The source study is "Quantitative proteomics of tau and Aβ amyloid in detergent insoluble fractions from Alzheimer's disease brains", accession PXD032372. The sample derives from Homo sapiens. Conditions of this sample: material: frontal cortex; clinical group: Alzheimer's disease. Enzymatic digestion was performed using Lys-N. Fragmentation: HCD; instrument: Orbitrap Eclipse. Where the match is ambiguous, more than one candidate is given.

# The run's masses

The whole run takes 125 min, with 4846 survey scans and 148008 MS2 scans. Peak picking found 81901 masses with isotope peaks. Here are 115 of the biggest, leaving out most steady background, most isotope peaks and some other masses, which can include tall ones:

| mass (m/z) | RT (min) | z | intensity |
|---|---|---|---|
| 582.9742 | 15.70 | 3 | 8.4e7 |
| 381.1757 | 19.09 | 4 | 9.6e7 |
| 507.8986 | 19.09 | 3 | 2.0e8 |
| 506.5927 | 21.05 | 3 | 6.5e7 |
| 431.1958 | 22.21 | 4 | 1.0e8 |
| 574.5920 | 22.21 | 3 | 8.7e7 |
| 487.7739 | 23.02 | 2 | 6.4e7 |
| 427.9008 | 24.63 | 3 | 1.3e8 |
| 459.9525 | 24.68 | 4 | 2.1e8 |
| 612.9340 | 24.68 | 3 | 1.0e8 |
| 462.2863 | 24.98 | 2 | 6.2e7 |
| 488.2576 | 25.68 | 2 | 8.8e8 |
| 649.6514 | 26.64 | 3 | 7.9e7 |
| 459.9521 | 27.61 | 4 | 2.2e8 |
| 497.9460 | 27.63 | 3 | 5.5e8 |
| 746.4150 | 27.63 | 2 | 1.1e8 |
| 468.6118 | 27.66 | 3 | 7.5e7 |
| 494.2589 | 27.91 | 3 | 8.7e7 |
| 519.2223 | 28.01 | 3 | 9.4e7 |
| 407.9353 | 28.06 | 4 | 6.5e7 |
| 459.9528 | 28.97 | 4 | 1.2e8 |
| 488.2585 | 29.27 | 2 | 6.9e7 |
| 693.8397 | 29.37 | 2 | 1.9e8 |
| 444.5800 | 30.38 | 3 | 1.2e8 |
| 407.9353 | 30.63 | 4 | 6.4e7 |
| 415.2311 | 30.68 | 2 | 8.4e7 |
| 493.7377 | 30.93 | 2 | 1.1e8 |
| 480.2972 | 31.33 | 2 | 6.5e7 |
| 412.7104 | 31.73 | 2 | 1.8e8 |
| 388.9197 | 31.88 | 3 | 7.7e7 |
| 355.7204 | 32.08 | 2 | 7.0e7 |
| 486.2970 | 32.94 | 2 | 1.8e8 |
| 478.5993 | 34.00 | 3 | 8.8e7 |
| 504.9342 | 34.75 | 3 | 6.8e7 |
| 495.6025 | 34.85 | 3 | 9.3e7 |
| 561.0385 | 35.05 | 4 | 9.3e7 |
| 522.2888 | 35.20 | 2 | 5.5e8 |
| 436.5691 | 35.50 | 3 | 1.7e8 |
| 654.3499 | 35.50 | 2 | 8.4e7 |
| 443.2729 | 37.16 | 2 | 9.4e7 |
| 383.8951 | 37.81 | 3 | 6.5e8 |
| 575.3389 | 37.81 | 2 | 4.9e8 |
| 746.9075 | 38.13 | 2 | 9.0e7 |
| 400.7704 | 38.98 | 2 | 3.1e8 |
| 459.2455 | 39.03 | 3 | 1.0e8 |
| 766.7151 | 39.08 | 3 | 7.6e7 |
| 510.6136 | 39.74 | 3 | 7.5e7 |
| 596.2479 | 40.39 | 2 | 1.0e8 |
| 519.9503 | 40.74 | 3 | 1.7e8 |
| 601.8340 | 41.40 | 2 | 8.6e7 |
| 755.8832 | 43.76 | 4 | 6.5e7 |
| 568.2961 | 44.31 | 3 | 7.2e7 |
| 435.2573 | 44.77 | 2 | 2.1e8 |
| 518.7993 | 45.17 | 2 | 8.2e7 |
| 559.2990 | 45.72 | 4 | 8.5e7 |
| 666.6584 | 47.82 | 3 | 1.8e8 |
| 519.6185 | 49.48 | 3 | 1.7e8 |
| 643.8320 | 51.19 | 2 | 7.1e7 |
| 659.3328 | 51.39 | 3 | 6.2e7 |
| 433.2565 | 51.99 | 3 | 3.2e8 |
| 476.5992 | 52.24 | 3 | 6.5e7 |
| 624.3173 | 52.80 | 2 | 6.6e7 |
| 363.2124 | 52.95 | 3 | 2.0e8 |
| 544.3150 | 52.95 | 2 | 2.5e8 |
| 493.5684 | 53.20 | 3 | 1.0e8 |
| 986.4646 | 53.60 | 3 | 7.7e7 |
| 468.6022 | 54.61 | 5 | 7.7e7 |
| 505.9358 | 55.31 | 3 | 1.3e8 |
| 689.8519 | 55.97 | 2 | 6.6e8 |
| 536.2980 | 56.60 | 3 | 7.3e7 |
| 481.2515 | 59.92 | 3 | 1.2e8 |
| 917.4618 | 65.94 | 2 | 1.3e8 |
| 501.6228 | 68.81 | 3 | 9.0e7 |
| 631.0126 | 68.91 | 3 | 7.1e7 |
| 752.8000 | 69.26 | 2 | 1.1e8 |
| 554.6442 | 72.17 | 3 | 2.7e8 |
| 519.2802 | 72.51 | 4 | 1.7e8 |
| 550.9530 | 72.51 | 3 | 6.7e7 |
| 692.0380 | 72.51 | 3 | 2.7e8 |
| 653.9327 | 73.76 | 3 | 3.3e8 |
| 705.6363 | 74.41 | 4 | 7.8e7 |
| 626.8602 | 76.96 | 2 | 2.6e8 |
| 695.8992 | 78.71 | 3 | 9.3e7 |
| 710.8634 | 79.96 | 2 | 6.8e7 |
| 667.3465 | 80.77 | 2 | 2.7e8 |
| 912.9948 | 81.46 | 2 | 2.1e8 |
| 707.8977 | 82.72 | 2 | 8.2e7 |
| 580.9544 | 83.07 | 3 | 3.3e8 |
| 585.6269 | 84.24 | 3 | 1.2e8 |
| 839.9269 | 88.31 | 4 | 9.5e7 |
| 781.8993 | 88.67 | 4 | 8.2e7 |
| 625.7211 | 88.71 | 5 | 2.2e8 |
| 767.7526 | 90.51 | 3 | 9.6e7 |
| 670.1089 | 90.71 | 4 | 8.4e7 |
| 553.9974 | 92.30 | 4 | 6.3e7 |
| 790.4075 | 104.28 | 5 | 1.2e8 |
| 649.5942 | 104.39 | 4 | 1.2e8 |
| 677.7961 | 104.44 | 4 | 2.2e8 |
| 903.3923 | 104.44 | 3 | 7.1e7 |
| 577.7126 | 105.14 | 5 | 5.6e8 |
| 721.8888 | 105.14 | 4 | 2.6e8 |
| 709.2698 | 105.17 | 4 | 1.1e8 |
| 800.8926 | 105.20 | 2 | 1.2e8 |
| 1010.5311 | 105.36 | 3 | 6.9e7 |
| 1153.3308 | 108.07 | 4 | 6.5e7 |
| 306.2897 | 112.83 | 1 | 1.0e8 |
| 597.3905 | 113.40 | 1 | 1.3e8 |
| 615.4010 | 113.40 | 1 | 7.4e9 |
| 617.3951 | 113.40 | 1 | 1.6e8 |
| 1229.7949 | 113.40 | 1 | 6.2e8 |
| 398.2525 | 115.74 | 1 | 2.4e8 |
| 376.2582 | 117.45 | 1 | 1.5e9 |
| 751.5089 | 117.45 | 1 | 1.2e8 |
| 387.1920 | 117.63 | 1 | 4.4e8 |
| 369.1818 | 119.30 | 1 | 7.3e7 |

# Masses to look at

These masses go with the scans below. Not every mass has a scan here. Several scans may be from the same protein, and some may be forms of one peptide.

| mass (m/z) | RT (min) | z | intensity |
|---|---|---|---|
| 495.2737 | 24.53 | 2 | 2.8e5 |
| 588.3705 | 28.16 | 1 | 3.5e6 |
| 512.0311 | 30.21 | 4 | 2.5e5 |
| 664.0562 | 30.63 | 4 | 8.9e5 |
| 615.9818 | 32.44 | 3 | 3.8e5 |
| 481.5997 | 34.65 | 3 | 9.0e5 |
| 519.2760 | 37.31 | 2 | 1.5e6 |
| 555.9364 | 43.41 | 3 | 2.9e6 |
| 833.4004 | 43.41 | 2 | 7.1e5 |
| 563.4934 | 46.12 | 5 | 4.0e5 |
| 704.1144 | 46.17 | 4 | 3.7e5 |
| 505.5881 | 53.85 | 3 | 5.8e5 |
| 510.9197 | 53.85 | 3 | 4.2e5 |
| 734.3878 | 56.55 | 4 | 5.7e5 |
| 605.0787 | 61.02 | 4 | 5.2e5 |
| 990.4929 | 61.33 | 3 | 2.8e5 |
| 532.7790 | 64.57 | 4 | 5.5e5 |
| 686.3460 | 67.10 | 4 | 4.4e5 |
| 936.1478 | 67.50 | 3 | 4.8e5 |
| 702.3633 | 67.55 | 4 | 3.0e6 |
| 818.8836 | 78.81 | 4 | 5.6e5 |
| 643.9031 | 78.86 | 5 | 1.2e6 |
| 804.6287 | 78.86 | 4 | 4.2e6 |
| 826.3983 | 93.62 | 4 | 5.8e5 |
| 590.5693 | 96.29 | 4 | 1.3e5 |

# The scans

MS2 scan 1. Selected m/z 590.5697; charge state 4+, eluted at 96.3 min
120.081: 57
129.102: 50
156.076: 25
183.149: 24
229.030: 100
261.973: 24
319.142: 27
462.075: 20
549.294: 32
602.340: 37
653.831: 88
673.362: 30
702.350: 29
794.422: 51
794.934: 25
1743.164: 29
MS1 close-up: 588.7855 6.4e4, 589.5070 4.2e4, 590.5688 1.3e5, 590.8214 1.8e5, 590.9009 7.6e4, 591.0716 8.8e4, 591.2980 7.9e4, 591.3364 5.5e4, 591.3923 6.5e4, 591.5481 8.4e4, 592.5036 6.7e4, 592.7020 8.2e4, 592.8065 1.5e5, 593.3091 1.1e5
Peak annotations: y1 156.08 | y2 319.14 | y5 602.34 | y6 673.36 | b12^2+ 653.83 | b13^2+ 702.35 | b15^2+ 794.42 | F immonium 120.08
Call: KRSITFLC(cam)GDAGPLAVAAVLYH 90%
Source protein: Glutathione S-transferase LANCL1 (LANCL1, O43813)

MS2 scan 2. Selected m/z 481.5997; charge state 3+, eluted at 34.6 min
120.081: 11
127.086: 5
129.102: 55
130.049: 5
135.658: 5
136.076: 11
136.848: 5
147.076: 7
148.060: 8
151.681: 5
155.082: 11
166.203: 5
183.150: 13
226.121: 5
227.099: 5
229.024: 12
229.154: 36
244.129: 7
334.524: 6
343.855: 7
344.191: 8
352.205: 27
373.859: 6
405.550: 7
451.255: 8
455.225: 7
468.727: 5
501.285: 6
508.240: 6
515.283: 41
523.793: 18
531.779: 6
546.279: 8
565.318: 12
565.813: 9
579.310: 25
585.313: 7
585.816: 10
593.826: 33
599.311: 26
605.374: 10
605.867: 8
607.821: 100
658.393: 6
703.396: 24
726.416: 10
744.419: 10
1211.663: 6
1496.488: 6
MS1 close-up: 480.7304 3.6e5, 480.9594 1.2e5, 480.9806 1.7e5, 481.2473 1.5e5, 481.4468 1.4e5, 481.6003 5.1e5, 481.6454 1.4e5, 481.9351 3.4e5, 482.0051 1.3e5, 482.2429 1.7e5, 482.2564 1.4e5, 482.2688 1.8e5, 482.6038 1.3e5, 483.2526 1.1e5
Peak annotations: y2 229.15 | b5 703.40 | b5^2+ 352.21 | b7^2+ 451.26 | b8^2+ 515.28 | b9^2+ 579.31 | b10^2+ 607.82 | b10-NH3^2+ 599.31 | internal-GP-CO 127.09 | internal-GP 155.08 | internal-PTQQ 455.23 | F immonium 120.08
Call: KRRFDPTQQGPI 90%
Source protein: Disintegrin and metalloproteinase domain-containing protein 23 (ADAM23, O75077)

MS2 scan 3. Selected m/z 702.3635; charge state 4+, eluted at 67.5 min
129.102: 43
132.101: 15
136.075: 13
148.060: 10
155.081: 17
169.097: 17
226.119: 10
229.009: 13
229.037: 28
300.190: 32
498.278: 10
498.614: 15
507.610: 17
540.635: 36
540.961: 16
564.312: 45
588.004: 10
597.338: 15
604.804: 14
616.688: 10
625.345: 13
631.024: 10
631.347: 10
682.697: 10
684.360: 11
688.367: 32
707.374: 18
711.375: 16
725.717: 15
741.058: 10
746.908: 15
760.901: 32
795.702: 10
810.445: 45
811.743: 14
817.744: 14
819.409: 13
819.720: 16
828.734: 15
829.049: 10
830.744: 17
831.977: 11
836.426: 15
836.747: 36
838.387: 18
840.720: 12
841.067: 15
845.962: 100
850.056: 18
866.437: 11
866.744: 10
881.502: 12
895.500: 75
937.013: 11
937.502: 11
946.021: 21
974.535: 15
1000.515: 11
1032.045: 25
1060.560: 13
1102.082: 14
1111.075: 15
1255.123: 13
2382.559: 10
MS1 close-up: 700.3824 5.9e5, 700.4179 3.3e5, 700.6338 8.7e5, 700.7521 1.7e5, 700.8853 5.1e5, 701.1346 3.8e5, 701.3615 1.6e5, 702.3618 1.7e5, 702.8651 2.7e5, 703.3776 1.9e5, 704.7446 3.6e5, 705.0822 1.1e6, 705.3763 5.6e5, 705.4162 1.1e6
Peak annotations: y1 132.10 | y3 300.19 | y25^3+ 836.75 | b10 1000.52 | b13^2+ 711.38 | b14^2+ 760.90 | b14^3+ 507.61 | b15^2+ 810.45 | b15^3+ 540.64 | b16^2+ 845.96 | b16^3+ 564.31 | b17^2+ 895.50 | b17^3+ 597.34 | b18^2+ 946.02 | b18^3+ 631.02 | b19^2+ 974.54 | b20^2+ 1032.05 | b20^3+ 688.37 | b21^2+ 1060.56 | b21^3+ 707.37 | b22^2+ 1111.08 | b22^3+ 741.06 | b25^3+ 836.43 | b2-NH3 169.10 | b18-H2O^2+ 937.01 | b18-NH3^2+ 937.50 | b22-H2O^2+ 1102.08 | internal-GP 155.08 | internal-GPA 226.12
Call: KGIIDSTVGEHRQVVAVTGDGTNDGPAL 99%
Source protein: Plasma membrane calcium-transporting ATPase 4 (ATP2B4, P23634)

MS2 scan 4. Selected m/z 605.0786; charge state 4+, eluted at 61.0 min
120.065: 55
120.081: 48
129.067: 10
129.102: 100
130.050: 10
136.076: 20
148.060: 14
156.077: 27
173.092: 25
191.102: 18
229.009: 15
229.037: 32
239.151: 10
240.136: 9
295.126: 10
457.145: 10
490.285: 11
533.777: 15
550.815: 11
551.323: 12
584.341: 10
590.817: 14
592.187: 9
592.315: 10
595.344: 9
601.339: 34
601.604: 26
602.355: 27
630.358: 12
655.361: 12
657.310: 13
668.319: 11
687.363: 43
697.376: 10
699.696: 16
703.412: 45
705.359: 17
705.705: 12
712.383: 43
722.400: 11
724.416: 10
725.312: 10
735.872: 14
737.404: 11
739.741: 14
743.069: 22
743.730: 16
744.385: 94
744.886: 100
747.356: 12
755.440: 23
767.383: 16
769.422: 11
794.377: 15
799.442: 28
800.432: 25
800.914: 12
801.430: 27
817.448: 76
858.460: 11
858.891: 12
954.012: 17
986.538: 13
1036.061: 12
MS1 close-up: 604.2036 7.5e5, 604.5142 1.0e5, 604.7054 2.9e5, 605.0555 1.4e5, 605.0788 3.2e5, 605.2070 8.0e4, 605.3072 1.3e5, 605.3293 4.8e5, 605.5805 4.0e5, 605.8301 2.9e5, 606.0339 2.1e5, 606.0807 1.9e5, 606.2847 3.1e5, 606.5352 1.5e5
Peak annotations: y1 120.07 | y2 191.10 | y6 602.36 | y7 703.41 | y8 817.45 | y20^3+ 697.38 | b10^2+ 550.82 | b11^2+ 601.34 | b13^2+ 687.36 | b14^2+ 744.39 | b15^2+ 800.91 | b21^3+ 743.07 | y2-H2O 173.09 | y8-H2O 799.44 | y8-NH3 800.43 | b2-H2O 239.15 | b2-NH3 240.14 | b2-H2O^2+ 120.08 | b14-NH3^2+ 735.87 | internal-AG 129.07 | b14^2+ isotope 744.89
Call: KQAGITVRM(ox)VTGDNINTARAIAT 90%
Source protein: Plasma membrane calcium-transporting ATPase 4 (ATP2B4, P23634)

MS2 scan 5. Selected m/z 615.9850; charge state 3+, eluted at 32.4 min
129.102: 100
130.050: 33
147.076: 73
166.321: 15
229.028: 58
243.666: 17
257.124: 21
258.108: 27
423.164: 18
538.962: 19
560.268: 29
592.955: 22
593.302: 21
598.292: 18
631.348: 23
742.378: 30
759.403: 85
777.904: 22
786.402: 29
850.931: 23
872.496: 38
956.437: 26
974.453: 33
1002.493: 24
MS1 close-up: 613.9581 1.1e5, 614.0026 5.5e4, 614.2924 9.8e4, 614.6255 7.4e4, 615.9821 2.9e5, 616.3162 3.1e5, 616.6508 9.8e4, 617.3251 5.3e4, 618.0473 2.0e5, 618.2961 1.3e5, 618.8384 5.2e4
Peak annotations: y1 147.08 | y5 631.35 | y6 759.40 | y7 872.50 | b5 560.27 | b9 974.45 | b14^2+ 786.40 | y1-NH3 130.05 | y2-H2O 257.12 | y2-NH3 258.11 | y6-NH3 742.38 | b9-H2O 956.44 | b14-NH3^2+ 777.90
Call: KESQSPDTTIQRTVQQ 90%
Source protein: Transportin-1 (TNPO1, Q92973)

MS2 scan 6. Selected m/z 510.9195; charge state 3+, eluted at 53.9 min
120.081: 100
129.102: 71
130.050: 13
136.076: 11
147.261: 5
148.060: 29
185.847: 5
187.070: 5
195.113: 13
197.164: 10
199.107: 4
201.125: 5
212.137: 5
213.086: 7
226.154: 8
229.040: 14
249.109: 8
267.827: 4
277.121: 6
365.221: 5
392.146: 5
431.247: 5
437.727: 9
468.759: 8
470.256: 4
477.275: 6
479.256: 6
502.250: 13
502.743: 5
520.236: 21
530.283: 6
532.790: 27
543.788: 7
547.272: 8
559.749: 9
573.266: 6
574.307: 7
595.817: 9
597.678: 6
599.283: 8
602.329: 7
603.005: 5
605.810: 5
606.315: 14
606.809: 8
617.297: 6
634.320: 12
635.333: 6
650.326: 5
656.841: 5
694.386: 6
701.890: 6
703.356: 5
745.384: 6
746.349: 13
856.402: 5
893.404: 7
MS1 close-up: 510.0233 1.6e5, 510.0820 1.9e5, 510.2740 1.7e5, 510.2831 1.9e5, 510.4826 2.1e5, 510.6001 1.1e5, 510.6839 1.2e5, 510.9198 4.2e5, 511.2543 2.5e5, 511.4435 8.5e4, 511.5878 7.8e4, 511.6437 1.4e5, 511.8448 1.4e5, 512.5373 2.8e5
Peak annotations: y1 148.06 | y2 249.11 | b6 694.39 | b8^2+ 468.76 | b9^2+ 532.79 | b10^2+ 606.32 | y1-H2O 130.05
Call: KLLSDHIEQM(ox)ATE 99%
Source protein: Uncharacterized protein KIAA0513 (KIAA0513, O60268)

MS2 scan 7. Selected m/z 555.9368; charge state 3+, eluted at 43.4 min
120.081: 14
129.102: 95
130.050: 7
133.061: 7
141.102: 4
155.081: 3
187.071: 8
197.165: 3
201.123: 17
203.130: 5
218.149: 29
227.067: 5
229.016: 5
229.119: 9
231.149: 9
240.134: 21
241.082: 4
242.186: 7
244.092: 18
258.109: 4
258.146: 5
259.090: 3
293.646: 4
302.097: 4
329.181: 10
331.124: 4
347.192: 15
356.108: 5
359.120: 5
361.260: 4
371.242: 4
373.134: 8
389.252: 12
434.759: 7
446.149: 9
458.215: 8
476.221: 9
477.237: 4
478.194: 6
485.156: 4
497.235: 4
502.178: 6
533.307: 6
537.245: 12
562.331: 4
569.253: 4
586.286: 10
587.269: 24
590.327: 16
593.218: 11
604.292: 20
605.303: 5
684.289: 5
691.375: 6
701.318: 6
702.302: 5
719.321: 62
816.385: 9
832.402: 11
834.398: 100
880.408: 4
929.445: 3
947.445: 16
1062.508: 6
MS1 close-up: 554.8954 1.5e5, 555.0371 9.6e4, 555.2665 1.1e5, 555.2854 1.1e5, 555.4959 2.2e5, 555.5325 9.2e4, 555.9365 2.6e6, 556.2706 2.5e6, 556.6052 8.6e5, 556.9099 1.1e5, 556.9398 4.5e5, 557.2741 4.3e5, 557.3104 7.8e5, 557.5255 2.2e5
Peak annotations: y2 218.15 | y3 347.19 | y5 604.29 | y6 719.32 | y7 832.40 | b2 242.19 | b3 389.25 | b5 533.31 | b6 590.33 | b8 834.40 | b10 1062.51 | y2-NH3 201.12 | y3-H2O 329.18 | y5-H2O 586.29 | y5-NH3 587.27 | y5-H2O^2+ 293.65 | b3-H2O 371.24 | b8-H2O 816.39 | a3 361.26 | a6 562.33 | internal-GE 187.07 | internal-DL 229.12 | internal-EK-H2O 240.13 | internal-EE-H2O 241.08 | internal-DQ 244.09 | internal-QE 258.11 | internal-EK 258.15 | internal-EE 259.09 | internal-GED 302.10 | internal-SGGE 331.12 | internal-GGED 359.12 | internal-DQE 373.13 | internal-DQEE 502.18 | F immonium 120.08
Call: KIFSGGEDLDQEEKA 99%
Source protein: Uncharacterized protein KIAA0513 (KIAA0513, O60268)

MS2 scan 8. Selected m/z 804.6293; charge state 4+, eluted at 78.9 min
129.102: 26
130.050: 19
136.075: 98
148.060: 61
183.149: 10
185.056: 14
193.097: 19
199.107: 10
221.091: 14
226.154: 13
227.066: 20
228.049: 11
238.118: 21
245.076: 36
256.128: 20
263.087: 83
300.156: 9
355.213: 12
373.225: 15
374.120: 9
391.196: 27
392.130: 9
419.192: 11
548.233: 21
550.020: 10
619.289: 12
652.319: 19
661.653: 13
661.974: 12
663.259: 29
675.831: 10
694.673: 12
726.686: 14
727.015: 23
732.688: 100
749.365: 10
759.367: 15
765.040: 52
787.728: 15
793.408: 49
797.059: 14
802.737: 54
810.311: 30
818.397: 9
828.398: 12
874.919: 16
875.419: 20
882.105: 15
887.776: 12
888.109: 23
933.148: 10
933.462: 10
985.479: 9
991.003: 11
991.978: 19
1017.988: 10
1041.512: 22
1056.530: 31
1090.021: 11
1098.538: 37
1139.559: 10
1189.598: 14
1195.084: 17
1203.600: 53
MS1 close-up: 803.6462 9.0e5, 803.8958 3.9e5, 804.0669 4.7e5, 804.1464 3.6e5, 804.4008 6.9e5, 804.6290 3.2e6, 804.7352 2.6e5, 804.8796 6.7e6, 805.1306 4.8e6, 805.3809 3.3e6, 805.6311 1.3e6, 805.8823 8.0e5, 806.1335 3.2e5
Peak annotations: y1 148.06 | y2 263.09 | y3 392.13 | y7 810.31 | b2 226.15 | b3 373.23 | b7 828.40 | b11^2+ 619.29 | b12^2+ 675.83 | b13^2+ 749.37 | b15^2+ 874.92 | b17^2+ 991.98 | b17^3+ 661.65 | b18^2+ 1041.51 | b18^3+ 694.67 | b19^2+ 1098.54 | b19^3+ 732.69 | b20^3+ 765.04 | b21^2+ 1203.60 | b21^3+ 802.74 | b24^3+ 887.78 | y1-H2O 130.05 | y2-H2O 245.08 | y3-H2O 374.12 | b3-H2O 355.21 | b19-NH3^2+ 1090.02 | b21-NH3^2+ 1195.08 | internal-GY-CO 193.10 | internal-PT 199.11 | internal-GY 221.09 | internal-PTG-H2O 238.12 | internal-PTG 256.13 | internal-PTGY 419.19 | internal-PTGYE 548.23 | internal-PTGYED 663.26 | Y immonium 136.08 | b15^2+ isotope 875.42 | b24^3+ isotope 888.11
Call: KPFPWGDGNHTLFHNPHVNPLPTGYEDE 99%
Source protein: Cytochrome c oxidase subunit 6A1, mitochondrial (COX6A1, P12074)

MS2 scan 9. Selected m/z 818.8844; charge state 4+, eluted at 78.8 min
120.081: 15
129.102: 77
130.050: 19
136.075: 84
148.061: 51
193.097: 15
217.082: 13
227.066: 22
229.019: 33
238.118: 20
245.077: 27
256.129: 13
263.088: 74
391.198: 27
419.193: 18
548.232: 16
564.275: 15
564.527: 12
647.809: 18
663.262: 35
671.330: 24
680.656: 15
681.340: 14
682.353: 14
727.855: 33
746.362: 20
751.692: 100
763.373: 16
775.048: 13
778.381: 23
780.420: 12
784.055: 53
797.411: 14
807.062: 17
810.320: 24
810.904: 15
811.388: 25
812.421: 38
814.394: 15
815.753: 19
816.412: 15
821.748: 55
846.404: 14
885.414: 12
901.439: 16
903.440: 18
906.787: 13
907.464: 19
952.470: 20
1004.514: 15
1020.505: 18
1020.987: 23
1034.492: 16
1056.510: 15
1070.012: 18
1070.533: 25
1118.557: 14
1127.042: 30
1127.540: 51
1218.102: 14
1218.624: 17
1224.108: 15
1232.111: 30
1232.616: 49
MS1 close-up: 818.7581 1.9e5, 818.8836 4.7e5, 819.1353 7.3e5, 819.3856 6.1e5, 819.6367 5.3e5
Peak annotations: y1 148.06 | y2 263.09 | y7 810.32 | b8 885.41 | b11^2+ 647.81 | b14^2+ 846.40 | b15^2+ 903.44 | b17^3+ 680.66 | b18^2+ 1070.01 | b19^2+ 1127.04 | b19^3+ 751.69 | b20^3+ 784.06 | b21^2+ 1232.11 | b21^3+ 821.75 | b24^3+ 906.79 | y1-H2O 130.05 | y2-H2O 245.08 | b7-NH3 811.39 | precursor-H2O^4+ 814.39 | internal-PTG-H2O 238.12 | internal-PTG 256.13 | internal-PTGY 419.19 | internal-PTGYE 548.23 | internal-PTGYED 663.26 | F immonium 120.08 | Y immonium 136.08 | b19^2+ isotope 1127.54 | b21^2+ isotope 1232.62
Call: KPFPWGDGNH(cam)TLFHNPHVNPLPTGYEDE 20%; alternatively KPFPWGD(cam)GNHTLFHNPHVNPLPTGYEDE 10%; alternatively KPFPWGDGNHTLFH(cam)NPHVNPLPTGYEDE 5%; alternatively none of these 65%
The site of the modification is ambiguous.
Source protein: Cytochrome c oxidase subunit 6A1, mitochondrial (COX6A1, P12074), if the peptide is right

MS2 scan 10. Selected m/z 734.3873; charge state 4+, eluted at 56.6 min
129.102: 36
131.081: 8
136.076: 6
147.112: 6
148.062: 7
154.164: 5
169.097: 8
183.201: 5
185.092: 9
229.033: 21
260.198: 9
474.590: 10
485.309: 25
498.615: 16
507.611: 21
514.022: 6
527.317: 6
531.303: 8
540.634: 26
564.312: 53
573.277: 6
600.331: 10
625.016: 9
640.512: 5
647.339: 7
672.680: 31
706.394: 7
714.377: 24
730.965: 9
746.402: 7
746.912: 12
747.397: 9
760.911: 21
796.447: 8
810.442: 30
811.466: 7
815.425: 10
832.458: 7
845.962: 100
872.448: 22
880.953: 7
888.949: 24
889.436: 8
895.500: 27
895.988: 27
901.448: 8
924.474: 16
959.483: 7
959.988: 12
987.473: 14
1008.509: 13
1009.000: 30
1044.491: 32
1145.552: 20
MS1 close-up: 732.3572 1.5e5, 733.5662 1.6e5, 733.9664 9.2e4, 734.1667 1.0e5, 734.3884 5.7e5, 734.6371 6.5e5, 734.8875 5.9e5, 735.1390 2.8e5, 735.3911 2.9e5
Relative to scan 3, the neutral mass is about 128.10 Da heavier. Recurring here: scan 3's b14^2+, b14^3+, b15^2+, b15^3+, b16^2+, b16^3+ and b17^2+. Moved by the same mass: that scan's y1 to 260.20 (y2 here).
Peak annotations: y1 147.11 | y2 260.20 | y5 485.31 | y6 600.33 | y7 714.38 | y8 815.43 | y9 872.45 | y10 987.47 | y11 1044.49 | y12 1145.55 | y12^2+ 573.28 | b5 527.32 | b13^3+ 474.59 | b14^2+ 760.91 | b14^3+ 507.61 | b15^2+ 810.44 | b15^3+ 540.63 | b16^2+ 845.96 | b16^3+ 564.31 | b17^2+ 895.50 | y1-H2O 129.10 | y19-NH3^2+ 959.48 | b2-NH3 169.10 | b8-H2O 796.45 | y19-NH3^2+ isotope 959.99
Call: KGIIDSTVGEHRQVVAVTGDGTNDGPALK 99%
Source protein: Plasma membrane calcium-transporting ATPase 4 (ATP2B4, P23634)

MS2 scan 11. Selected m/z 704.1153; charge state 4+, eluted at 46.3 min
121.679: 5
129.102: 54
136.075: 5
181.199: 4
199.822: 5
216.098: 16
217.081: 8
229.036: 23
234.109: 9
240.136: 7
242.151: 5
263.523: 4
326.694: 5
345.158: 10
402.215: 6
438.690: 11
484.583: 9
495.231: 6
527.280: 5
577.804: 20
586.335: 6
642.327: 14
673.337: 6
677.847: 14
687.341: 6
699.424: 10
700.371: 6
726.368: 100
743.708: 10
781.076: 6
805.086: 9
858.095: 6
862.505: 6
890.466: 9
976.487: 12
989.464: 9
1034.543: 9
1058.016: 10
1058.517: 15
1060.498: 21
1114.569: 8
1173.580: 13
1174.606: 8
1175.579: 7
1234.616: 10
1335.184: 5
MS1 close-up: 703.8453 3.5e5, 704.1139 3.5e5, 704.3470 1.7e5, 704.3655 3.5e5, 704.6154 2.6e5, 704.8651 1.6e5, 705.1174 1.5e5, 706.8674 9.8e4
Peak annotations: y12^2+ 577.80 | y13^2+ 642.33 | y14^2+ 677.85 | y15^2+ 726.37 | y15^3+ 484.58 | y16^3+ 527.28 | y18^2+ 890.47 | y20^2+ 976.49 | y21^2+ 1058.02 | y22^2+ 1114.57 | y23^3+ 781.08 | y25^3+ 858.10 | b3 402.22 | b5 586.34 | b6 699.42 | b9 1034.54 | b11 1234.62 | b12-NH3^2+ 673.34 | internal-SQ 216.10 | internal-ES 217.08 | internal-LC(cam)A 345.16 | Y immonium 136.08 | y21^2+ isotope 1058.52
Call: KLC(cam)ALLYGDAEKPAESGGSQPPRAAAR 90%
Source protein: Glutamate decarboxylase 2 (GAD2, Q05329)

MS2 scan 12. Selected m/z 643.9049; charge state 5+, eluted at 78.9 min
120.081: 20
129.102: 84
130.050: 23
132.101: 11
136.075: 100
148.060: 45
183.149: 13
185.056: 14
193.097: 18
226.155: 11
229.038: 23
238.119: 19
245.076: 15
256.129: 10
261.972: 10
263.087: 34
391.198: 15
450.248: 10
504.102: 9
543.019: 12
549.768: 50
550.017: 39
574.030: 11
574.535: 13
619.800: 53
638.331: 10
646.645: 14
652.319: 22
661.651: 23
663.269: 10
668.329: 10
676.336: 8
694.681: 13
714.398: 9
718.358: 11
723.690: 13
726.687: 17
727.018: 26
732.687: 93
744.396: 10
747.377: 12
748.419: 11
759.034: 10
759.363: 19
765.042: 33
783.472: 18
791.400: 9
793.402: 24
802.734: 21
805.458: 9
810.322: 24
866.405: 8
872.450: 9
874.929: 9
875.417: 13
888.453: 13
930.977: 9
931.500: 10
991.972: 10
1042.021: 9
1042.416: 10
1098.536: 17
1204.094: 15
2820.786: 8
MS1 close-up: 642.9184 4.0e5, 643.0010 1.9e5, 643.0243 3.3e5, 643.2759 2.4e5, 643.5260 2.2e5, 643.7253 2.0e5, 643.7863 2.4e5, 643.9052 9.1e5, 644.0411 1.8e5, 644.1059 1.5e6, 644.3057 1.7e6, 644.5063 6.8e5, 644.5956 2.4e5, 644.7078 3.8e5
The same neutral mass as scan 8, at another charge and at about the same time. Recurring here: scan 8's b18^3+, b19^2+, b19^3+, b20^3+, b21^3+, y1, y2 and y7.
Peak annotations: y1 148.06 | y2 263.09 | y7 810.32 | b2 226.16 | b15^2+ 874.93 | b17^2+ 991.97 | b17^3+ 661.65 | b18^3+ 694.68 | b19^2+ 1098.54 | b19^3+ 732.69 | b20^3+ 765.04 | b21^3+ 802.73 | y1-H2O 130.05 | y2-H2O 245.08 | b15-NH3^2+ 866.41 | internal-PTG-H2O 238.12 | internal-PTG 256.13 | F immonium 120.08 | Y immonium 136.08
Call: KPFPWGDGNHTLFHNPHVNPLPTGYEDE 90%
Source protein: Cytochrome c oxidase subunit 6A1, mitochondrial (COX6A1, P12074)

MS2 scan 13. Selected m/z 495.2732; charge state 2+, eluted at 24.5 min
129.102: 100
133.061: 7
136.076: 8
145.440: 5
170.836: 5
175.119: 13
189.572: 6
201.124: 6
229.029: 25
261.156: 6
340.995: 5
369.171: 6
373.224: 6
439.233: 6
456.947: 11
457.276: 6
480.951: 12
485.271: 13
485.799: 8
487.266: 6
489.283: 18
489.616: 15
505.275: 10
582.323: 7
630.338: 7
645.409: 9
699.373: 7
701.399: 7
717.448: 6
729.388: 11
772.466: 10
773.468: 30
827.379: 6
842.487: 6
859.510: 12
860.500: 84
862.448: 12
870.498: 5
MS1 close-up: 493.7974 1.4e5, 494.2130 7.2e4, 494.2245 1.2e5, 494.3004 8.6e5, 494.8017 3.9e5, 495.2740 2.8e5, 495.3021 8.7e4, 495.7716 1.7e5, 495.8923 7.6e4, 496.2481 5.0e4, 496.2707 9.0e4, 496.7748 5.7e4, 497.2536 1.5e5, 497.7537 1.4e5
Peak annotations: y1 133.06 | y2 261.16 | y4 505.28 | b5 485.27 | b6 582.32 | b7 729.39 | y4-H2O 487.27 | b4-NH3 369.17 | a5 457.28 | a7 701.40
Call: KGEAVPFKN 90%
Source protein: Plasma membrane calcium-transporting ATPase 4 (ATP2B4, P23634)

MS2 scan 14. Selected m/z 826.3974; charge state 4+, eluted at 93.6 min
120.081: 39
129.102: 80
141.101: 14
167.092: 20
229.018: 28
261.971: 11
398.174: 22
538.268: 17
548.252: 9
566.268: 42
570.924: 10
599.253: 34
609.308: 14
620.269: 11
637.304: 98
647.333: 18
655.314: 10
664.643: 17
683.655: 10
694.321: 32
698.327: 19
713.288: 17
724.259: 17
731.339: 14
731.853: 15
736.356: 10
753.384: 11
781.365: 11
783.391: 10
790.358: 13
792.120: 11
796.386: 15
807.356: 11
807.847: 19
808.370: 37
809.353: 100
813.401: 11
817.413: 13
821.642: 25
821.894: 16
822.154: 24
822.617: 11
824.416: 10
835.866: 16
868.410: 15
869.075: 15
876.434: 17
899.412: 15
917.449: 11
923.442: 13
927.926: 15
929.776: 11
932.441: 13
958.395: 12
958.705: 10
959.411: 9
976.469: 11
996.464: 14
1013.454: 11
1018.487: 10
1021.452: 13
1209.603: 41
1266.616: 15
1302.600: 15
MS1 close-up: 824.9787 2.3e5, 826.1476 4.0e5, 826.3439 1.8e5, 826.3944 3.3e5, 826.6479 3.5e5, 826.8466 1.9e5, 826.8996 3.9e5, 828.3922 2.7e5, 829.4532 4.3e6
Peak annotations: none made
Call: no reliable match

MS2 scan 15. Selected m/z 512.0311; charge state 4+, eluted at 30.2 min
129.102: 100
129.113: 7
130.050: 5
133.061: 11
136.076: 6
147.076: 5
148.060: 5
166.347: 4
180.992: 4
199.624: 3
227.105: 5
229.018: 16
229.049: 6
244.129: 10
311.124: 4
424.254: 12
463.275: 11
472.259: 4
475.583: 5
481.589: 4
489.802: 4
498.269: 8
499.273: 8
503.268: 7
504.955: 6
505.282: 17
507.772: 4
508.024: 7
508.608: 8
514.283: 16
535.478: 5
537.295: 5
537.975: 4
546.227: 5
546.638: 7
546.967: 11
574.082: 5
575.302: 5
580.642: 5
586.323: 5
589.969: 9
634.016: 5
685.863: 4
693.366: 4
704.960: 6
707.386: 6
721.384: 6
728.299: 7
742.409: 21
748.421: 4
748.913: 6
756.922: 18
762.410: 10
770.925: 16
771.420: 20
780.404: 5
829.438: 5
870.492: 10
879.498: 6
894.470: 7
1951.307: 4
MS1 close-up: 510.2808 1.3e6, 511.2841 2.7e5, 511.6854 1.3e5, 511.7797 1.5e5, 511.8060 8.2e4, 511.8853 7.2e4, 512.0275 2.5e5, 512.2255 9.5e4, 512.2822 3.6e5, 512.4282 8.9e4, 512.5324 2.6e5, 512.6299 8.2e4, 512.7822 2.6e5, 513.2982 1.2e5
Peak annotations: y1 133.06 | y4 505.28 | y15^3+ 586.32 | b11^2+ 685.86 | b12^2+ 721.38 | b13^2+ 770.93 | b13^3+ 514.28 | b14^3+ 546.64 | y2-NH3 244.13 | y15-NH3^2+ 870.49 | b13-NH3^2+ 762.41 | precursor-NH3^4+ 507.77 | R immonium 129.11 | precursor-NH3^4+ isotope 508.02 | b14^3+ isotope 546.97 | b13^2+ isotope 771.42
Call: KC(cam)NRILDRKGEAVPFKN 90%
Source protein: Plasma membrane calcium-transporting ATPase 4 (ATP2B4, P23634)

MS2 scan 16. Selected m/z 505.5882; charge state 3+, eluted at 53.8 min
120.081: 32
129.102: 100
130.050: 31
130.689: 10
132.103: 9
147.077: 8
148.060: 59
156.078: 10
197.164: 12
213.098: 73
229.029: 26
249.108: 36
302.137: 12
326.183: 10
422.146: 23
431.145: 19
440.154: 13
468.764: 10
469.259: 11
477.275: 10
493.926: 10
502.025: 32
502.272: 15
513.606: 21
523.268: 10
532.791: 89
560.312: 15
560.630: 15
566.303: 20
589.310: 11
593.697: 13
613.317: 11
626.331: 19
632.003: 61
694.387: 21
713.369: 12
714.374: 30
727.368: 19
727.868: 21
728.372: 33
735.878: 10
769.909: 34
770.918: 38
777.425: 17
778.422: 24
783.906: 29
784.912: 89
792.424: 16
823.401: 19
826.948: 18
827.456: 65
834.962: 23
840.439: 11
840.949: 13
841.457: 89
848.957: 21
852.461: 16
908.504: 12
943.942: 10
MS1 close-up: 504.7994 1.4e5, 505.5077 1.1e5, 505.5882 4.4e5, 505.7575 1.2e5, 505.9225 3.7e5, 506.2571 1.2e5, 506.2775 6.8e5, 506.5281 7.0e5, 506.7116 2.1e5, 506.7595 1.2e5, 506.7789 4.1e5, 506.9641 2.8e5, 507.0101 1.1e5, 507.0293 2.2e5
Relative to scan 6, the neutral mass is about 15.99 Da lighter. Recurring here: scan 6's b6, b8^2+, b9^2+, y1 and y2.
Peak annotations: y1 148.06 | y2 249.11 | b6 694.39 | b8^2+ 468.76 | b9^2+ 532.79 | y1-H2O 130.05 | y3-H2O 302.14 | b10-H2O^2+ 589.31
Call: KLLSDHIEQMATE 90%
Source protein: Uncharacterized protein KIAA0513 (KIAA0513, O60268)

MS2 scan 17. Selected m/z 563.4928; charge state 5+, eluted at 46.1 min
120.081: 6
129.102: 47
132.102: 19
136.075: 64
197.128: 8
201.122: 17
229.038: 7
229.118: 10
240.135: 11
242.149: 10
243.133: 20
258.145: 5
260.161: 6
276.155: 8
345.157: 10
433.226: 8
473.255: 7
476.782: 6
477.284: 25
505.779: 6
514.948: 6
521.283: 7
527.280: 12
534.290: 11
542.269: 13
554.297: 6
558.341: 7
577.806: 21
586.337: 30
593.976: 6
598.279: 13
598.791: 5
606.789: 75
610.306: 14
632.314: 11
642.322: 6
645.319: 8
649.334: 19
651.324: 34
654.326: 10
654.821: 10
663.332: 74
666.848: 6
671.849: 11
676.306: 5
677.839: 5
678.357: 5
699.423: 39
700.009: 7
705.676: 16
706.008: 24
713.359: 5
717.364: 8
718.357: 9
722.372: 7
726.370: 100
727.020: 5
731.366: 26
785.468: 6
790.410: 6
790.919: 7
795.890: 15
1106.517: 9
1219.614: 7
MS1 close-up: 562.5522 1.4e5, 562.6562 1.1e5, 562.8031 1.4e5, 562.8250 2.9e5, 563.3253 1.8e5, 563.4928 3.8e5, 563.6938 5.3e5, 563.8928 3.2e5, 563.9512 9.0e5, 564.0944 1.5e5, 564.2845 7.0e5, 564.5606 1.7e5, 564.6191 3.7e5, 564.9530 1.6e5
Same neutral mass as scan 11, in a different charge state and at about the same time. Shared peaks include scan 11's b5, b6, y12^2+, y13^2+, y14^2+, y15^2+ and y16^3+.
Peak annotations: y10^2+ 505.78 | y11^2+ 534.29 | y12^2+ 577.81 | y13^2+ 642.32 | y14^2+ 677.84 | y15^2+ 726.37 | y16^2+ 790.41 | y16^3+ 527.28 | y18^3+ 593.98 | y19^3+ 632.31 | y20^3+ 651.32 | y21^3+ 705.68 | b4 473.26 | b5 586.34 | b6 699.42 | y15-H2O^2+ 717.36 | a5 558.34 | internal-LC(cam)A 345.16 | Y immonium 136.08 | y21^3+ isotope 706.01 | y16^2+ isotope 790.92
Call: KLC(cam)ALLYGDAEKPAESGGSQPPRAAAR 99%
Source protein: Glutamate decarboxylase 2 (GAD2, Q05329)

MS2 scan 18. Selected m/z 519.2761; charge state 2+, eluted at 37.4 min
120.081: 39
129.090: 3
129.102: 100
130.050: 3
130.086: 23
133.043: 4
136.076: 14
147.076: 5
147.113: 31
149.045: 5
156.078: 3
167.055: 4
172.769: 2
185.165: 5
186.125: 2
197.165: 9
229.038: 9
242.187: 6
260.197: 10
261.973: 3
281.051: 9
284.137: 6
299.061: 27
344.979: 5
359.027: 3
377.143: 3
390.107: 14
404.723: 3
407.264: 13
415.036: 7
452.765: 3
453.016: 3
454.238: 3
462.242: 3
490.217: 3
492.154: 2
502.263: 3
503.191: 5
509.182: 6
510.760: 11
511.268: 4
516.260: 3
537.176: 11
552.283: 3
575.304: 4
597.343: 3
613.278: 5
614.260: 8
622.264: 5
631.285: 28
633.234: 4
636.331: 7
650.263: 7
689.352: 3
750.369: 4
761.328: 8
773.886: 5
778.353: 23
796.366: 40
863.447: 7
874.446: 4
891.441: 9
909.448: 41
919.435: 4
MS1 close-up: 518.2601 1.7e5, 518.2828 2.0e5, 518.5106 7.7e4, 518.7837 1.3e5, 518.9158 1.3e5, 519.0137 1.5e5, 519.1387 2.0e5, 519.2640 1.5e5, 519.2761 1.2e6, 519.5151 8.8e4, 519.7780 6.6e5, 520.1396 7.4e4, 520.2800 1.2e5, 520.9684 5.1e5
Peak annotations: y1 147.11 | y2 260.20 | y3 407.26 | y5 636.33 | y6 796.37 | y7 909.45 | b2 242.19 | b4 516.26 | b5 631.29 | b6 778.35 | b7 891.44 | y1-H2O 129.10 | y1-NH3 130.09 | b5-H2O 613.28 | b5-NH3 614.26 | b6-NH3 761.33 | a7 863.45 | precursor-NH3^2+ 510.76 | internal-NDF 377.14 | internal-C(cam)ND 390.11 | internal-LC(cam)ND 503.19 | internal-C(cam)NDF 537.18 | F immonium 120.08 | C(cam) immonium 133.04
Call: KLC(cam)NDFLK 99%
Source protein: Uncharacterized protein KIAA0513 (KIAA0513, O60268)

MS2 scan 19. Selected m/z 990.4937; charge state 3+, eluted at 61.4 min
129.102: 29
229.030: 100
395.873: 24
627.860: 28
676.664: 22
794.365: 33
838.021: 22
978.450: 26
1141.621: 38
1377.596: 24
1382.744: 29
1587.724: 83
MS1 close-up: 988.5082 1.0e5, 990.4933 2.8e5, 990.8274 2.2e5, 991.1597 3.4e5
Peak annotations: y12 1377.60 | y14 1587.72 | y14^2+ 794.37 | b11 1141.62 | b12^2+ 627.86 | b13 1382.74
Call: KAKTQDGVALEIQPLNSQEGIDNEEKD 60%; alternatively none of these 40%
Source protein: Plasma membrane calcium-transporting ATPase 4 (ATP2B4, P23634), if the peptide is right

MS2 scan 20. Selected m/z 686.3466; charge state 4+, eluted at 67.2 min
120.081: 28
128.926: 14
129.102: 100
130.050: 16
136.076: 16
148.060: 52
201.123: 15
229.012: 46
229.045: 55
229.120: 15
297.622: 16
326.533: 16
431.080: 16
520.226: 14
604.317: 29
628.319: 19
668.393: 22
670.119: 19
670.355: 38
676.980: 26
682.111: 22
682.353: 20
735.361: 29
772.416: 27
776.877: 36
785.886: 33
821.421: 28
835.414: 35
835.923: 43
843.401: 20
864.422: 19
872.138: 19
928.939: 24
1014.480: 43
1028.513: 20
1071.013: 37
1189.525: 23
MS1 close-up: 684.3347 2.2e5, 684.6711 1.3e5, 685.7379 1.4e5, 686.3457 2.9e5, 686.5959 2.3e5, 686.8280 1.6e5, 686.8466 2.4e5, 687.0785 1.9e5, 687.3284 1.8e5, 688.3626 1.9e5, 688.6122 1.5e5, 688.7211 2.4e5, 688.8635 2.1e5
Peak annotations: y1 148.06 | b14^2+ 735.36 | b15^2+ 785.89 | b16^2+ 835.41 | b20^2+ 1014.48 | b21^2+ 1071.01 | y1-H2O 130.05 | b15-H2O^2+ 776.88 | b16^2+ isotope 835.92
Call: KTGTVKSVHC(cam)QAGDTVGEGDLLVELE 60%; alternatively none of these 40%
Source protein: Propionyl-CoA carboxylase alpha chain, mitochondrial (PCCA, P05165), if the peptide is right

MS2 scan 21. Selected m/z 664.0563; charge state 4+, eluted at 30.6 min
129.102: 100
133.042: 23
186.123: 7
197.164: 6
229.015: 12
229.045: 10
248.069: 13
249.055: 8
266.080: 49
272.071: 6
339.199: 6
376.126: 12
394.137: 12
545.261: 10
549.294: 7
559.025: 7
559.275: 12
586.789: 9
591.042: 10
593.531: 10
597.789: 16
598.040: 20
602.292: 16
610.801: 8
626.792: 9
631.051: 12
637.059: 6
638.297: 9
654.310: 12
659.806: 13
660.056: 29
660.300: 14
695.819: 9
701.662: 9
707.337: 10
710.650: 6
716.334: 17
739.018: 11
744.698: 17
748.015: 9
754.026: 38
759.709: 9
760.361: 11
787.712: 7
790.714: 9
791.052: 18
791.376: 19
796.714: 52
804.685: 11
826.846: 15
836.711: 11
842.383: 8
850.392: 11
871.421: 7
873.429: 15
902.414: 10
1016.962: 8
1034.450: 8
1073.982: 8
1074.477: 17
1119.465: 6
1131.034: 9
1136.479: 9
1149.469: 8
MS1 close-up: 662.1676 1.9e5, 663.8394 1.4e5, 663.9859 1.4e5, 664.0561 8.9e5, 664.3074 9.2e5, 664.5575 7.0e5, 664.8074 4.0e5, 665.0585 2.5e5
Peak annotations: y2 266.08 | y3 394.14 | y9 1136.48 | y14^2+ 826.85 | y18^2+ 1034.45 | y21^3+ 804.69 | y22^3+ 842.38 | b8 873.43 | b11^2+ 586.79 | b18^3+ 654.31 | b19^2+ 1073.98 | b19^3+ 716.33 | b20^3+ 754.03 | b21^3+ 796.71 | y2-H2O 248.07 | y3-H2O 376.13 | y9-NH3 1119.47 | b3-NH3 339.20 | precursor-NH3^4+ 659.81 | C(cam) immonium 133.04 | precursor-NH3^4+ isotope 660.06 | b19^2+ isotope 1074.48
Call: KLNTEGTEKGNC(cam)GKDGDRWIQC(cam)S 99%
Source protein: Disintegrin and metalloproteinase domain-containing protein 23 (ADAM23, O75077)

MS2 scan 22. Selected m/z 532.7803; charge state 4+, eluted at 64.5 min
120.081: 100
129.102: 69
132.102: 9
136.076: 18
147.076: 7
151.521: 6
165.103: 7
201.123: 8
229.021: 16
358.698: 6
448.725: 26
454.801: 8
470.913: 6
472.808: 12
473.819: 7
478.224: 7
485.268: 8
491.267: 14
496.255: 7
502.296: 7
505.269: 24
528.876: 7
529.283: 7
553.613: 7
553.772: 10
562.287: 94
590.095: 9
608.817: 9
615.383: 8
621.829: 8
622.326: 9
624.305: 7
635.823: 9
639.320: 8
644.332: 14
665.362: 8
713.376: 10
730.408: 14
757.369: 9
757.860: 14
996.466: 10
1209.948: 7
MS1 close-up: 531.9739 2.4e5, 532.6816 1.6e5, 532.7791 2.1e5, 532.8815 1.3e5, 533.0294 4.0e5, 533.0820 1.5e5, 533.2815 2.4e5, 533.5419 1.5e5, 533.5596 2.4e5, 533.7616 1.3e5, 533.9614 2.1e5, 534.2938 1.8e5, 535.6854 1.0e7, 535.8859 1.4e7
Peak annotations: y1 132.10 | y4 502.30 | y5 615.38 | y6 730.41 | b8^2+ 448.73 | b9^2+ 505.27 | b10^2+ 562.29 | b11^2+ 635.82 | b13^2+ 757.37 | y4-NH3 485.27 | y6-NH3 713.38 | b9-H2O^2+ 496.26 | b10-NH3^2+ 553.77 | F immonium 120.08
Call: KAC(cam)PRPEGLNFQDLKNQL 90%
Source protein: Replication protein A 32 kDa subunit (RPA2, P15927)

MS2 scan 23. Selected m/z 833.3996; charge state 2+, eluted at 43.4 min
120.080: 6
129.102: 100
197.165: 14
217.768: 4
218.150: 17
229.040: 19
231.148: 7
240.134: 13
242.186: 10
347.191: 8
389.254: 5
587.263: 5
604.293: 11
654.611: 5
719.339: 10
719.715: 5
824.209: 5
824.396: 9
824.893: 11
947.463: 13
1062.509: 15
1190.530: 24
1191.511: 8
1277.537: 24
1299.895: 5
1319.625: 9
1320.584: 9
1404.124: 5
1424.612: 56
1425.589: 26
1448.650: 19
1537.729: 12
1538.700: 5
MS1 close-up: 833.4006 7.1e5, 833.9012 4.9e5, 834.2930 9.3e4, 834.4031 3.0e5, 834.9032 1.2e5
Same neutral mass as scan 7, at another charge and at about the same time. The peaks in common include that scan's b2, b3, b10, y2, y3 and y5.
Peak annotations: y2 218.15 | y3 347.19 | y5 604.29 | y12 1277.54 | y13 1424.61 | b2 242.19 | b3 389.25 | b10 1062.51 | b12 1319.63 | b13 1448.65 | y5-NH3 587.26 | precursor-H2O^2+ 824.40 | precursor-NH3^2+ 824.89 | F immonium 120.08
Call: KIFSGGEDLDQEEKA 99%
Source protein: Uncharacterized protein KIAA0513 (KIAA0513, O60268)

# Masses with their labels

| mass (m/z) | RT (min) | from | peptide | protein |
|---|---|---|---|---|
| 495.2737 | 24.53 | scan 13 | KGEAVPFKN | ATP2B4 |
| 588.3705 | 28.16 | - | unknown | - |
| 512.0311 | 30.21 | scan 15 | KC(cam)NRILDRKGEAVPFKN | ATP2B4 |
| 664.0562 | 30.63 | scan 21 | KLNTEGTEKGNC(cam)GKDGDRWIQC(cam)S | ADAM23 |
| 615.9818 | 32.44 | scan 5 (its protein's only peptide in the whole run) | KESQSPDTTIQRTVQQ | TNPO1 (rests on one peptide) |
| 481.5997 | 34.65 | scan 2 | KRRFDPTQQGPI | ADAM23 |
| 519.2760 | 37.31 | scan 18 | KLC(cam)NDFLK | KIAA0513 |
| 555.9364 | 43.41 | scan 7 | KIFSGGEDLDQEEKA | KIAA0513 |
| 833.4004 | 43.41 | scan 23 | KIFSGGEDLDQEEKA | KIAA0513 |
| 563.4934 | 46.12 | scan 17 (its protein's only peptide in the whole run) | KLC(cam)ALLYGDAEKPAESGGSQPPRAAAR | GAD2 (rests on one peptide) |
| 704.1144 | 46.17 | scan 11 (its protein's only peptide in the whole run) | KLC(cam)ALLYGDAEKPAESGGSQPPRAAAR | GAD2 (rests on one peptide) |
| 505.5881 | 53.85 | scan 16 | KLLSDHIEQMATE | KIAA0513 |
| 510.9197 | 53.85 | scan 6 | KLLSDHIEQM(ox)ATE | KIAA0513 |
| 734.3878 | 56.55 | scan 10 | KGIIDSTVGEHRQVVAVTGDGTNDGPALK | ATP2B4 |
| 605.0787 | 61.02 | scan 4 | KQAGITVRM(ox)VTGDNINTARAIAT | ATP2B4 |
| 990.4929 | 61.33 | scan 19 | KAKTQDGVALEIQPLNSQEGIDNEEKD (uncertain) | ATP2B4, if the peptide is right |
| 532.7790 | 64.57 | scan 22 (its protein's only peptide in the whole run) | KAC(cam)PRPEGLNFQDLKNQL | RPA2 (rests on one peptide) |
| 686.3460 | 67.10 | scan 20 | KTGTVKSVHC(cam)QAGDTVGEGDLLVELE (uncertain) | PCCA, if the peptide is right |
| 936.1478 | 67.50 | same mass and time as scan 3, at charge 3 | KGIIDSTVGEHRQVVAVTGDGTNDGPAL | ATP2B4 |
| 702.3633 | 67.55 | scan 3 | KGIIDSTVGEHRQVVAVTGDGTNDGPAL | ATP2B4 |
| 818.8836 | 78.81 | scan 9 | KPFPWGDGNH(cam)TLFHNPHVNPLPTGYEDE (only a guess) | COX6A1, if the peptide is right |
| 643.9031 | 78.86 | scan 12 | KPFPWGDGNHTLFHNPHVNPLPTGYEDE | COX6A1 |
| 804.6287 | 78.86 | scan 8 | KPFPWGDGNHTLFHNPHVNPLPTGYEDE | COX6A1 |
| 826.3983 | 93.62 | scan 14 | unknown | - |
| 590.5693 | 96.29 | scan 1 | KRSITFLC(cam)GDAGPLAVAAVLYH | LANCL1 |

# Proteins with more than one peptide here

- Scans 2 and 21: 2 peptides of Disintegrin and metalloproteinase domain-containing protein 23 (ADAM23, O75077). These scans cover residues 629-651 and 821-832 of its 832 residues.
- Scans 3, 4, 10, 13 and 15: 5 peptides of Plasma membrane calcium-transporting ATPase 4 (ATP2B4, P23634). These scans cover residues 600-616, 686-708 and 766-794 of its 1241 residues. Scan 19 may belong here too.
- Scans 6, 7, 16, 18 and 23: 3 peptides of Uncharacterized protein KIAA0513 (KIAA0513, O60268). These scans cover residues 105-119, 378-385 and 399-411 of its 411 residues.